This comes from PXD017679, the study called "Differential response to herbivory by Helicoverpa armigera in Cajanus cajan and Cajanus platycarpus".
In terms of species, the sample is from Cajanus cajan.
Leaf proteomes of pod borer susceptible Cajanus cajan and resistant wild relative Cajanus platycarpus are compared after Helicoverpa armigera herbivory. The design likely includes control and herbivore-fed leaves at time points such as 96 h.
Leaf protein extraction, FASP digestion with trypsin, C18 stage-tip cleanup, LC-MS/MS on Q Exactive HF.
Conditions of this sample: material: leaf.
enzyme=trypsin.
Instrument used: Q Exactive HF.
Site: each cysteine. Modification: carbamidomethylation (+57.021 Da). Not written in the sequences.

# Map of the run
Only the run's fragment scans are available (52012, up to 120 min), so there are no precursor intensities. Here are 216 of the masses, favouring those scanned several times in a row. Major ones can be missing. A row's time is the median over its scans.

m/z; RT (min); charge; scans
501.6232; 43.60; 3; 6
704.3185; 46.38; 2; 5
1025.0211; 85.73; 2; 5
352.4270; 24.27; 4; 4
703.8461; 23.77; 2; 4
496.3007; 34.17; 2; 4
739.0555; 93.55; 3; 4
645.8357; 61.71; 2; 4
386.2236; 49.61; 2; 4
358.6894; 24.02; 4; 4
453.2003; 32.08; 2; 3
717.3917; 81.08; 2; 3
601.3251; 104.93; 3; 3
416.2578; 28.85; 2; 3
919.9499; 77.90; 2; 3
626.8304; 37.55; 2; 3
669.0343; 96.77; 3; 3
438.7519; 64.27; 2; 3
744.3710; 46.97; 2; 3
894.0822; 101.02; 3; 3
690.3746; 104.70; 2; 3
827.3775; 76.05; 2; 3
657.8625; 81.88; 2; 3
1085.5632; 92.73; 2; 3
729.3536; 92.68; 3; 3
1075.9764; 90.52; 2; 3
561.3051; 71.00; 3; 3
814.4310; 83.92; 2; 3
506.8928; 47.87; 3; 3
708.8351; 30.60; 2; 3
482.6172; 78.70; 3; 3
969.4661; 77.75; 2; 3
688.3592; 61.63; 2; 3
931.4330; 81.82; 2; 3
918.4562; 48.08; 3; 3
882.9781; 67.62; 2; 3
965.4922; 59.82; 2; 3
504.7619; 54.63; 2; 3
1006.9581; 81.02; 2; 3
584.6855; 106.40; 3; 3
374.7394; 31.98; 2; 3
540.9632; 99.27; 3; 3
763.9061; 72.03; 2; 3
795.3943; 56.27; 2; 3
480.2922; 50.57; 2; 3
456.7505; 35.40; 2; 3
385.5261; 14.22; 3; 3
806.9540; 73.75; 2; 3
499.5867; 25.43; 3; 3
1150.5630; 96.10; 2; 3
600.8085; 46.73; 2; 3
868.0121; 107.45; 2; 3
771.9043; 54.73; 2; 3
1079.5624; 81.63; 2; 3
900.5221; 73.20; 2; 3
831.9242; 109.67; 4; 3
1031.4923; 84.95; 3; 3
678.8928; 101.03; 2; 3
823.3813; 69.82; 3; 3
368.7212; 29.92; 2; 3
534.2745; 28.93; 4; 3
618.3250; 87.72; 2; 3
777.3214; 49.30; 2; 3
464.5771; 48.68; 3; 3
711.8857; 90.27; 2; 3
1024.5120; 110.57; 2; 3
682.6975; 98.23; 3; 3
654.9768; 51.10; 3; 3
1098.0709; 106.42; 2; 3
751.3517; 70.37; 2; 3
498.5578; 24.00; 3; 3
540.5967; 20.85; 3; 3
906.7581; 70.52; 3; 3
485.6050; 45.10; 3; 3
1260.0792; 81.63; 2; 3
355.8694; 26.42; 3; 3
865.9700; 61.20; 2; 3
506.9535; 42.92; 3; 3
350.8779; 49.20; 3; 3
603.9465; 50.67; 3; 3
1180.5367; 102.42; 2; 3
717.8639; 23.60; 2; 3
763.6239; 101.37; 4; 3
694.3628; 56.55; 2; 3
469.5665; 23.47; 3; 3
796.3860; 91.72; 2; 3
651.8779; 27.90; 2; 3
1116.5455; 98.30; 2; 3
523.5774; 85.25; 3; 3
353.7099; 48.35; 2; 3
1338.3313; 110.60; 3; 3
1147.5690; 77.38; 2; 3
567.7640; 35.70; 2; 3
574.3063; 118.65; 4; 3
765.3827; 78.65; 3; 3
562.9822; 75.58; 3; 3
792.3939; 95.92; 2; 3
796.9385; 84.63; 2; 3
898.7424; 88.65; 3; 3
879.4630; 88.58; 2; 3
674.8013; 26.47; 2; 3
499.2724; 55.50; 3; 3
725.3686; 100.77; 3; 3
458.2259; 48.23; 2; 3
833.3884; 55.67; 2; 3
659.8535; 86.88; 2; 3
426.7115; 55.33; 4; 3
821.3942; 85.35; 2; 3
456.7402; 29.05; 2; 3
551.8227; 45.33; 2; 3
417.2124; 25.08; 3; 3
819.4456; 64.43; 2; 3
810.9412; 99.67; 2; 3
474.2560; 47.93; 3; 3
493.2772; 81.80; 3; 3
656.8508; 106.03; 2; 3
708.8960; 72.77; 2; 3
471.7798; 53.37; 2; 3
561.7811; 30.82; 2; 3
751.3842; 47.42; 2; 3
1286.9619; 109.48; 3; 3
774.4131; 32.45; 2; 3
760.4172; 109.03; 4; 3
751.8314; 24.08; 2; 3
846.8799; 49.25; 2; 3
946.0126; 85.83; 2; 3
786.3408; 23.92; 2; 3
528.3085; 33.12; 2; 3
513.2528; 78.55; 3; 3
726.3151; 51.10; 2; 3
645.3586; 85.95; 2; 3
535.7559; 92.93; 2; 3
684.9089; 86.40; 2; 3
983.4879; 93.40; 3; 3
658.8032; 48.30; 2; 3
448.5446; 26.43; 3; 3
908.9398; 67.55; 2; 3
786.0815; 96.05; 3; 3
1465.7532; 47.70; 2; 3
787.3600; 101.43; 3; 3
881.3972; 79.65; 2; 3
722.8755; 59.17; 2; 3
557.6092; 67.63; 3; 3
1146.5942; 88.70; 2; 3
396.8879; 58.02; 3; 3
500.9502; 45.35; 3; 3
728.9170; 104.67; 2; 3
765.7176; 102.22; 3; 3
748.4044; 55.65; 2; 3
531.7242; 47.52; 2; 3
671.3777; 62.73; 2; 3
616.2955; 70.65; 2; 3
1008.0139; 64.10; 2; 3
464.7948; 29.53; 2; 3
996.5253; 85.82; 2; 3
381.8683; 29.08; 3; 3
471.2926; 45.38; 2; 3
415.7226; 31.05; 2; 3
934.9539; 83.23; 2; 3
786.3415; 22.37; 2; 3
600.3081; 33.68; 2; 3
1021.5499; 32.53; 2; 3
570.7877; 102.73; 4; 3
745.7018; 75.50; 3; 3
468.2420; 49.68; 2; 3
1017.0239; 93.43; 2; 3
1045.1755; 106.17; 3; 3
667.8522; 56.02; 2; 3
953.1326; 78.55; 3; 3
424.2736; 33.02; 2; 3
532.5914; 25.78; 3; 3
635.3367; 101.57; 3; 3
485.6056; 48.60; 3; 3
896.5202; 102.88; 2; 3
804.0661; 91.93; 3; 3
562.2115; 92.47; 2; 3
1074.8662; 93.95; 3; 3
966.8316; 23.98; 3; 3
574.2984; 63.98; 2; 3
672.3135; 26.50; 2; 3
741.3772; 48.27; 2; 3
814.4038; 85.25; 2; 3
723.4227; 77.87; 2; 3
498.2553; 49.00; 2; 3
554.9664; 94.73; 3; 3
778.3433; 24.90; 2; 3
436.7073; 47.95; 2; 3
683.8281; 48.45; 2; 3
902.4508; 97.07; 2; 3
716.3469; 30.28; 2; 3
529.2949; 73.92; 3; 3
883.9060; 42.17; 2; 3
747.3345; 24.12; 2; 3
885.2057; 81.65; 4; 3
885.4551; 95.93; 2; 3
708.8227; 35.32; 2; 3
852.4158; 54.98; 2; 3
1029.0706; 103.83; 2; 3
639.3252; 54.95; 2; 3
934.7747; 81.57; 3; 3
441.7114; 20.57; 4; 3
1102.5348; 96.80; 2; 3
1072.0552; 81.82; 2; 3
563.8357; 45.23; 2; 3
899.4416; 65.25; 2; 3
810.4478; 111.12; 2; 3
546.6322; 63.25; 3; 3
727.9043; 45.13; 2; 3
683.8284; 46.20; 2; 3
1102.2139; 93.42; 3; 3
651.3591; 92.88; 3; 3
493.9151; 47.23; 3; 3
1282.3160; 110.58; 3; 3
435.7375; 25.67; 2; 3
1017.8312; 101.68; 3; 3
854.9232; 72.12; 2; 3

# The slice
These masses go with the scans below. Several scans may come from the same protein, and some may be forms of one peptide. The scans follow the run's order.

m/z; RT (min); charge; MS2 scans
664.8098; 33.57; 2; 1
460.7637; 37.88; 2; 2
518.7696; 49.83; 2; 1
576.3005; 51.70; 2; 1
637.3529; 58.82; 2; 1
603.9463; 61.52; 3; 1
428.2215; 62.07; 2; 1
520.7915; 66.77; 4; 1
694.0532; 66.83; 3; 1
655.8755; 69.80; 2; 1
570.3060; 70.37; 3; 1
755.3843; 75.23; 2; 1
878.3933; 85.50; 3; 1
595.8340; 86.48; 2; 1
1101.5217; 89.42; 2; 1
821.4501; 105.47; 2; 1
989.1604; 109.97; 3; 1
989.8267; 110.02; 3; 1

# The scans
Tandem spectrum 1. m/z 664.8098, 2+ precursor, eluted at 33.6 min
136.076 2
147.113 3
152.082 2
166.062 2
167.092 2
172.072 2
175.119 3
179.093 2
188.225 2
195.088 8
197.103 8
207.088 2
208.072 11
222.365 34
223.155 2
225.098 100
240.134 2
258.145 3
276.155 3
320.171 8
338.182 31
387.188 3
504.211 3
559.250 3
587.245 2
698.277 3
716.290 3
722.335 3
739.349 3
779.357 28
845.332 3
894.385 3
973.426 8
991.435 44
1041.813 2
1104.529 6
Candidate: SHIPDGPGYEEK
Certainty: confident, 99%
Other possibilities: none found
Source protein: N-carbamoylputrescine amidase (KK1_034630, A0A151RMV6)
Identified fragments: imm. Y (136.076), y1 (147.113), a2 (197.103), b2-18 (207.088), b2 (225.098), y2-18 (258.145), y2 (276.155), b3-18 (320.171), b3 (338.182), y3-18 (387.188), int PDGPGY (587.245), y6 (722.335), y7 (779.357), y8 (894.385), y9-18 (973.426), y9 (991.435), y10 (1104.529)

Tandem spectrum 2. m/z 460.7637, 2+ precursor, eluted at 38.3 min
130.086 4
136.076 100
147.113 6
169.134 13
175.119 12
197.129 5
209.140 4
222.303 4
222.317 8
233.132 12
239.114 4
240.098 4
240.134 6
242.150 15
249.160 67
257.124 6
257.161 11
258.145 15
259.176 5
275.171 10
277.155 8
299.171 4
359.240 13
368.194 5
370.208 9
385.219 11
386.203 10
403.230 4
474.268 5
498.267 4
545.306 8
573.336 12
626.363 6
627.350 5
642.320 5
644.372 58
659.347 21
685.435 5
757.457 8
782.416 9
Candidate: YIAGLQQK
Certainty: confident, 99%
Other possibilities: none found
Source protein: Proteasome subunit alpha type (KK1_034571, A0A151RN76)
Identified fragments: y1-17 (130.086), imm. Y (136.076), y1 (147.113), int LQ (242.150), a2 (249.160), int QQ (257.124), y2-18 (257.161), y2-17 (258.145), y2 (275.171), b2 (277.155), int GLQ (299.171), int LQQ (370.208), y3-18 (385.219), y3-17 (386.203), y3 (403.230), y5 (573.336), y6-17 (627.350), y6 (644.372), y7 (757.457)

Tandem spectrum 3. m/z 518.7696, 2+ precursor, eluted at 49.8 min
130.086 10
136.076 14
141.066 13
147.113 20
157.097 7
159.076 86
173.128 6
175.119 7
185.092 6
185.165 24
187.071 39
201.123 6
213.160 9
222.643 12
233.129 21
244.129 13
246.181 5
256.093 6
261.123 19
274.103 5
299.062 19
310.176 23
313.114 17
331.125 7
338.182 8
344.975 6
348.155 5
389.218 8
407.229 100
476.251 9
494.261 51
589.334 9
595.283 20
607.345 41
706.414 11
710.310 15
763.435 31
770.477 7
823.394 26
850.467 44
Candidate: DASGVLSPYK
Certainty: confident, 99%
Other possibilities: none found
Source protein: mannitol dehydrogenase (KK1_041887, A0A151R322)
Identified fragments: y1-17 (130.086), imm. Y (136.076), y1 (147.113), int GV (157.097), a2 (159.076), int LS-28 (173.128), int SP (185.092), int VL-28 (185.165), b2 (187.071), int LS (201.123), int VL (213.160), int PY-28 (233.129), int SGV (244.129), b3-18 (256.093), int PY (261.123), b3 (274.103), y2 (310.176), b4-18 (313.114), b4 (331.125), int SPY (348.155), y3-18 (389.218), y3 (407.229), y4-18 (476.251), y4 (494.261), y5-18 (589.334), y5 (607.345), y6 (706.414), y7 (763.435), y8 (850.467)

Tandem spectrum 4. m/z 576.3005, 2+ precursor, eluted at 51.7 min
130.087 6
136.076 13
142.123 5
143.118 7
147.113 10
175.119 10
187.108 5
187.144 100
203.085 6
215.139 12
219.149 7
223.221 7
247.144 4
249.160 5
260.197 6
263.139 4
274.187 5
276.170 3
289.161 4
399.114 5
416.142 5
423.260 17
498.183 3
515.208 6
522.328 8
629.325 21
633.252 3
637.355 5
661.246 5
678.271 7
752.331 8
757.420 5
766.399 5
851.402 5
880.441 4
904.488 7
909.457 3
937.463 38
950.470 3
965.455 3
Candidate: TLGNEDVYIK
Certainty: confident, 99%
Other possibilities: none found
Source protein: mannitol dehydrogenase (KK1_041887, A0A151R322)
Identified fragments: y1-17 (130.087), imm. Y (136.076), y1 (147.113), a2 (187.144), b2 (215.139), y2 (260.197), int VY (263.139), int GNED (416.142), y3 (423.260), y4 (522.328), y5 (637.355), y6 (766.399), y7 (880.441), y8 (937.463)

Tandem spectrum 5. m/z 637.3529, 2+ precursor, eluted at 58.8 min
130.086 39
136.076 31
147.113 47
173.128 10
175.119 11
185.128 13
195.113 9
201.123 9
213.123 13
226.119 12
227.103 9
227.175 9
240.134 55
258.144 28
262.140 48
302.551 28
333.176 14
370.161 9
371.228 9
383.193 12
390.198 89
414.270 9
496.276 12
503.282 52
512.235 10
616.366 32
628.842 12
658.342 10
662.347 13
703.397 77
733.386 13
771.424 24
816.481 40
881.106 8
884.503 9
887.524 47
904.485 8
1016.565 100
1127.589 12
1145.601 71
Candidate: KEEALSLLGADK
Certainty: confident, 99%
Other possibilities: none found
Source protein: mannitol dehydrogenase (KK1_041887, A0A151R322)
Identified fragments: y1-17 (130.086), y1 (147.113), int LS-28 (173.128), int AL (185.128), int LS (201.123), int LL (227.175), b2-18 (240.134), b2 (258.144), y2 (262.140), y3 (333.176), b3-17 (370.161), int SLLG (371.228), y4 (390.198), y5 (503.282), y6 (616.366), precursor-17^2+ (628.842), b6 (658.342), y7 (703.397), b7 (771.424), y8 (816.481), b8 (884.503), y9 (887.524), y10 (1016.565), b11 (1127.589), y11 (1145.601)

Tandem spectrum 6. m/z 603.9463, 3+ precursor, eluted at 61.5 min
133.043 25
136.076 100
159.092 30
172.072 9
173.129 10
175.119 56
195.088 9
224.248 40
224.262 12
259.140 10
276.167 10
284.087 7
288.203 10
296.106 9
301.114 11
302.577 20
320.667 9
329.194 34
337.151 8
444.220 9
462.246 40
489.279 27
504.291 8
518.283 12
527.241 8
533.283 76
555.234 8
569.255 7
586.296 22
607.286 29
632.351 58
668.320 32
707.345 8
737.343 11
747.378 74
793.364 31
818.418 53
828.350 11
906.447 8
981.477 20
Candidate: ITHCGVCYADVAWTR at M+1
Certainty: confident, 99%
Other possibilities: none found
Source protein: mannitol dehydrogenase (KK1_041887, A0A151R322)
Identified fragments: imm. C(cam) (133.043), imm. Y (136.076), imm. W (159.092), y1 (175.119), y2-17 (259.140), y2 (276.167), y3 (462.246), y4 (533.283), b5 (569.255), y5 (632.351), b6 (668.320), y6 (747.378), y7 (818.418), b7 (828.350), y8 (981.477)

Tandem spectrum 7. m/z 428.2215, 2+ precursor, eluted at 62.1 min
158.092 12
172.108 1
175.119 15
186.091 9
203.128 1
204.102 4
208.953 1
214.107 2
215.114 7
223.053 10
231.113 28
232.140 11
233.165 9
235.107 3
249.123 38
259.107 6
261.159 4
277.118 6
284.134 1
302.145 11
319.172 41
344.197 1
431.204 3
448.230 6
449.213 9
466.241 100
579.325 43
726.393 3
Candidate: EFFSLGR
Certainty: possible, 60%
Other possibilities: EFFLSGR, unlikely, 5%
Two adjacent residues could be the other way round.
Source protein: non-specific serine/threonine protein kinase (KK1_034228, A0A151RNZ4), if the peptide is right
Identified fragments under the best match: y1-17 (158.092), y1 (175.119), y2-17 (215.114), y2 (232.140), a2 (249.123), b2-18 (259.107), b2 (277.118), y5 (579.325), y6 (726.393)

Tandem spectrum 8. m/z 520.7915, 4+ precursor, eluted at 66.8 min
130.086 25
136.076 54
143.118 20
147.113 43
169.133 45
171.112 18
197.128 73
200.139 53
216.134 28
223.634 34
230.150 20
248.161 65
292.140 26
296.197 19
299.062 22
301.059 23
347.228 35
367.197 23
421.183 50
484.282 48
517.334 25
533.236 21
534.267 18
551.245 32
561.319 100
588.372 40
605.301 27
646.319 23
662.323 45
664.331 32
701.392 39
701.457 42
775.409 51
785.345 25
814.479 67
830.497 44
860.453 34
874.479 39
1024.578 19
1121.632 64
Candidate: LGDSKYPVVPGHEIAGIVTK
Certainty: confident, 99%
Other possibilities: none found
Source protein: mannitol dehydrogenase (KK1_041887, A0A151R322)
Identified fragments: y1-17 (130.086), imm. Y (136.076), a2 (143.118), y1 (147.113), int PV-28 (169.133), b2 (171.112), int PV (197.128), int SK (216.134), y2-18 (230.150), y2 (248.161), int PGH (292.140), int PVV (296.197), y3 (347.228), int PGHE (421.183), y9^2+ (484.282), y5 (517.334), int PGHEI (534.267), y11^2+ (561.319), y6 (588.372), int PGHEIA (605.301), b6-18 (646.319), b6 (664.331), y7 (701.457), y8 (830.497), b8 (860.453), y10 (1024.578), y11 (1121.632)

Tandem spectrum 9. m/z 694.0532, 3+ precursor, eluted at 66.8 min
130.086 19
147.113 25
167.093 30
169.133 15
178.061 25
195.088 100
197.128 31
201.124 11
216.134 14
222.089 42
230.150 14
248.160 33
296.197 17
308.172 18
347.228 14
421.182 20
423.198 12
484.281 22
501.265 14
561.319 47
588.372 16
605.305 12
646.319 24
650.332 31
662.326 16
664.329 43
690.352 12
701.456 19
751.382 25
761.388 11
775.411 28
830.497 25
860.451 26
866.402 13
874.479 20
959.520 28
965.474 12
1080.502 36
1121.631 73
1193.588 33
The same neutral mass as scan 8, in a different charge state and at about the same time. The peaks in common include that scan's y2, y3, y6, y7, y8, y9^2+, y11 and y11^2+.
Candidate: LGDSKYPVVPGHEIAGIVTK
Certainty: confident, 99%
Other possibilities: none found
Source protein: mannitol dehydrogenase (KK1_041887, A0A151R322)
Identified fragments: y1-17 (130.086), y1 (147.113), int GH-28 (167.093), int PV-28 (169.133), int GH (195.088), int PV (197.128), int VT (201.124), int SK (216.134), y2-18 (230.150), y2 (248.160), int PVV (296.197), y3 (347.228), int PGHE (421.182), y9^2+ (484.281), b5 (501.265), y11^2+ (561.319), y6 (588.372), int PGHEIA (605.305), b6-18 (646.319), b6 (664.329), b13^2+ (690.352), y7 (701.456), b7 (761.388), y8 (830.497), b8 (860.451), b9 (959.520), y11 (1121.631)

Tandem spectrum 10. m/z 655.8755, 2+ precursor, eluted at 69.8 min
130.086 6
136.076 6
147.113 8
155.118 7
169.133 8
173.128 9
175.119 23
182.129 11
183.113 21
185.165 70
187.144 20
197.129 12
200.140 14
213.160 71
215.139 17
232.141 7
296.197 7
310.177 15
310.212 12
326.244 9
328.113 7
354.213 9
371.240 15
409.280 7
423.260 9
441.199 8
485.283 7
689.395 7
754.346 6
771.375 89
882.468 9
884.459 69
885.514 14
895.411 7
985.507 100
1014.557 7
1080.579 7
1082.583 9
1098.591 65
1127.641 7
Candidate: VLLTLDGNNPVR
Certainty: confident, 99%
Other possibilities: none found
Source protein: N-carbamoylputrescine amidase (KK1_034630, A0A151RMV6)
Identified fragments: int PV-28 (169.133), y1 (175.119), a2 (185.165), int LT-28 (187.144), int PV (197.129), b2 (213.160), int LT (215.139), b3 (326.244), y3-17 (354.213), y3 (371.240), b4-18 (409.280), y4 (485.283), y7-17 (754.346), y7 (771.375), y8 (884.459), y9 (985.507), y10-18 (1080.579), y10 (1098.591)

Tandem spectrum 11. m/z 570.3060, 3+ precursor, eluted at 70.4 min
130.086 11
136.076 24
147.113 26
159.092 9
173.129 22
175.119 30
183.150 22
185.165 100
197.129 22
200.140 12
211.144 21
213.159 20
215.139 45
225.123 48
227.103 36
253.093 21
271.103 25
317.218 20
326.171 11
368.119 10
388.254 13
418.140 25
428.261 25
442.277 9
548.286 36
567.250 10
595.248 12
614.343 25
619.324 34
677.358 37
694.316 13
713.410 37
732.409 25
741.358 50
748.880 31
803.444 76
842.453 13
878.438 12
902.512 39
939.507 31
Candidate: IVNLDDHVALACAGLK
Certainty: confident, 99%
Other possibilities: none found
Source protein: Proteasome subunit alpha type (KK1_034571, A0A151RN76)
Identified fragments: y1-17 (130.086), y1 (147.113), a2 (185.165), b2 (213.159), y3 (317.218), int DDH (368.119), y4 (388.254), y5 (548.286), y6 (619.324), y7 (732.409), y14^2+ (748.880), y8 (803.444), y9 (902.512)

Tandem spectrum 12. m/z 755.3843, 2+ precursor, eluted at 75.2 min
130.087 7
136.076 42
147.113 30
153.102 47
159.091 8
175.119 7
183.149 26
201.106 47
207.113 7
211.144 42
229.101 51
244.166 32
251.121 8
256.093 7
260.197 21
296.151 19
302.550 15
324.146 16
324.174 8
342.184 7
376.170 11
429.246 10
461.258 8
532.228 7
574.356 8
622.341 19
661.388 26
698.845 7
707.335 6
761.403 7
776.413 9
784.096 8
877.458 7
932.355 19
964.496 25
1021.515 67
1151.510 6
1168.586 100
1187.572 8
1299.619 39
Candidate: unknown

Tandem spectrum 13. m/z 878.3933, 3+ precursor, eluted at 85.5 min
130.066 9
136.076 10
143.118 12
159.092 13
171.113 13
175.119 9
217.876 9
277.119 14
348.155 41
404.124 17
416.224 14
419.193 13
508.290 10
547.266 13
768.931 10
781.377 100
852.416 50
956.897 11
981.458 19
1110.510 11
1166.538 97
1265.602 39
Candidate: VAFEAWNFCNEVGQEAPHMGSPR
Certainty: probable, 90%
Other possibilities: none found
Source protein: DUF7705 domain-containing protein (KK1_003904, A0A151SSB0)
Identified fragments: a2 (143.118), imm. W (159.092), b2 (171.113), y1 (175.119), int FE (277.119), int AFE (348.155), int CNE (404.124), y4 (416.224), int AFEA (419.193), y5 (547.266), y7 (781.377), y8 (852.416), y9 (981.458), y11 (1166.538), y12 (1265.602)

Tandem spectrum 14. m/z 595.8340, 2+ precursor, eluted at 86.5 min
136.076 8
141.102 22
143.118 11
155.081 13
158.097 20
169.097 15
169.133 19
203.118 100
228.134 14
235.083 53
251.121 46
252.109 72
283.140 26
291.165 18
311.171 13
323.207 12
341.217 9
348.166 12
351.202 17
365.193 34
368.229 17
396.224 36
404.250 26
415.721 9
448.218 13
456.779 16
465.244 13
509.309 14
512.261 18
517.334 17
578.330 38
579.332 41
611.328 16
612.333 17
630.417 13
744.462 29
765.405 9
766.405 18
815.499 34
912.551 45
Candidate: FMPANLILGSK
Certainty: confident, 99%
Other possibilities: none found
Source protein: mannitol dehydrogenase (KK1_041887, A0A151R322)
Identified fragments: a2 (251.121), int PAN (283.140), y3 (291.165), int NLI (341.217), int PANL (396.224), y4 (404.250), y9^2+ (456.779), int PANLI (509.309), y5 (517.334), y6 (630.417), y7 (744.462), y8 (815.499), y9 (912.551)

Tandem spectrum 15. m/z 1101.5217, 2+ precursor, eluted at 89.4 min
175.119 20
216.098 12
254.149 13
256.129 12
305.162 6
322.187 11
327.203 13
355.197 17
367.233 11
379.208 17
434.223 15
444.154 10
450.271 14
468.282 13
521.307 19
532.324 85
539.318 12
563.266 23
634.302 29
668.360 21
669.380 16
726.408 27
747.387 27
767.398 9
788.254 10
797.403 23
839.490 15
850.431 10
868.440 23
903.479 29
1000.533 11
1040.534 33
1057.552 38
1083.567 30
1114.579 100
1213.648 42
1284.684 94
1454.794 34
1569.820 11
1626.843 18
Candidate: unknown

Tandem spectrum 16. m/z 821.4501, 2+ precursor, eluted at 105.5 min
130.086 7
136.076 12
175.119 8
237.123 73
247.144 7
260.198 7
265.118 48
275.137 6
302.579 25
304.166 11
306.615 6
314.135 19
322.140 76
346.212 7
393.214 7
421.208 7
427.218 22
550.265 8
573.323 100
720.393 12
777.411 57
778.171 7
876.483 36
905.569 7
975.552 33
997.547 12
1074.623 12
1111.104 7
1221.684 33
Candidate: TYGVFVVVGFPSEIK
Certainty: confident, 99%
Other possibilities: none found
Source protein: mannitol dehydrogenase (KK1_041887, A0A151R322)
Identified fragments: y1-17 (130.086), imm. Y (136.076), a2 (237.123), int VF (247.144), y2 (260.198), b2 (265.118), int GVF (304.166), int PSE (314.135), b3 (322.140), int VFV (346.212), a4 (393.214), b4 (421.208), int PSEI (427.218), b5-18 (550.265), y5 (573.323), y6 (720.393), y7 (777.411), y8 (876.483), y9 (975.552), y10 (1074.623), y11 (1221.684)

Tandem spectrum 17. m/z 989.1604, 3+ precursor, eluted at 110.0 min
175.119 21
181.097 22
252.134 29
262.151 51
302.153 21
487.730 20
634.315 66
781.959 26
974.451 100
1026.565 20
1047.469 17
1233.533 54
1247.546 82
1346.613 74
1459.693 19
Candidate: AMVLQGAEILFYPTAIGSEPQDGSIDSR
Certainty: probable, 90%
Other possibilities: none found
Source protein: N-carbamoylputrescine amidase (KK1_034630, A0A151RMV6)
Identified fragments: y1 (175.119), y2 (262.151), b3 (302.153), y9^2+ (487.730), y6 (634.315), y9 (974.451), b10 (1026.565), y12 (1247.546)

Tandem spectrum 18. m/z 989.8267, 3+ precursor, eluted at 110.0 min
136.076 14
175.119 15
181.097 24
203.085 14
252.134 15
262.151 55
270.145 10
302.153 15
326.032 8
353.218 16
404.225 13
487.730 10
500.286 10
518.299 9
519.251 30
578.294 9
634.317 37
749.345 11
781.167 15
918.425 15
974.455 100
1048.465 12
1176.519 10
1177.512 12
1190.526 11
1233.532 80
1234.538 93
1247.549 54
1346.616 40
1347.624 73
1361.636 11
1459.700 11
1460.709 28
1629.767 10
Candidate: AMVLQGAEILFYPTAIGSEPQDGSIDSR at M+2
Certainty: probable, 90%
Other possibilities: none found
Source protein: N-carbamoylputrescine amidase (KK1_034630, A0A151RMV6)
Identified fragments: imm. Y (136.076), y1 (175.119), b2 (203.085), int PTA-18 (252.134), y2 (262.151), int PTA (270.145), b3 (302.153), y9^2+ (487.730), y6 (634.317), y7 (749.345), y9 (974.455), y11 (1190.526), y12 (1247.549), y16 (1629.767)

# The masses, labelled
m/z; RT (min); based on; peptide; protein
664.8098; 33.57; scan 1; SHIPDGPGYEEK; N-carbamoylputrescine amidase (A0A151RMV6)
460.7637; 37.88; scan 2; YIAGLQQK; Proteasome subunit alpha type (A0A151RN76)
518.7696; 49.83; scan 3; DASGVLSPYK; mannitol dehydrogenase (A0A151R322)
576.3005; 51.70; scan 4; TLGNEDVYIK; mannitol dehydrogenase (A0A151R322)
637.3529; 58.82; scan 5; KEEALSLLGADK; mannitol dehydrogenase (A0A151R322)
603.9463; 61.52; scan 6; ITHCGVCYADVAWTR at M+1; mannitol dehydrogenase (A0A151R322)
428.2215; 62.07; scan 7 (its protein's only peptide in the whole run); EFFSLGR (uncertain); non-specific serine/threonine protein kinase (A0A151RNZ4), if the peptide is right (rests on one peptide)
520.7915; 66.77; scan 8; LGDSKYPVVPGHEIAGIVTK; mannitol dehydrogenase (A0A151R322)
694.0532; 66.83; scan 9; LGDSKYPVVPGHEIAGIVTK; mannitol dehydrogenase (A0A151R322)
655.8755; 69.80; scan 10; VLLTLDGNNPVR; N-carbamoylputrescine amidase (A0A151RMV6)
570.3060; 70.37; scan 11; IVNLDDHVALACAGLK; Proteasome subunit alpha type (A0A151RN76)
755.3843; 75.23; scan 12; no label; -
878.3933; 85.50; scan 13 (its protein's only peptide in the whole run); VAFEAWNFCNEVGQEAPHMGSPR; DUF7705 domain-containing protein (A0A151SSB0) (rests on one peptide)
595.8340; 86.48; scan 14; FMPANLILGSK; mannitol dehydrogenase (A0A151R322)
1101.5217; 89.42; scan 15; no label; -
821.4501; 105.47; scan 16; TYGVFVVVGFPSEIK; mannitol dehydrogenase (A0A151R322)
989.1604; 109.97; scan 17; AMVLQGAEILFYPTAIGSEPQDGSIDSR; N-carbamoylputrescine amidase (A0A151RMV6)
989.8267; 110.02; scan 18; AMVLQGAEILFYPTAIGSEPQDGSIDSR at M+2; N-carbamoylputrescine amidase (A0A151RMV6)

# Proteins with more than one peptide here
- Scans 1, 10, 17 and 18: 3 peptides of N-carbamoylputrescine amidase (KK1_034630, A0A151RMV6). These scans cover residues 149-160, 196-223 and 317-328 of its 328 residues.
- Scans 2 and 11: 2 peptides of Proteasome subunit alpha type (KK1_034571, A0A151RN76). These scans cover residues 63-78 and 111-118 of its 249 residues.
- Scans 3, 4, 5, 6, 8, 9, 14 and 16: 7 peptides of mannitol dehydrogenase (KK1_041887, A0A151R322). These scans cover residues 17-26, 31-55, 58-77, 218-229 and 268-293 of its 354 residues.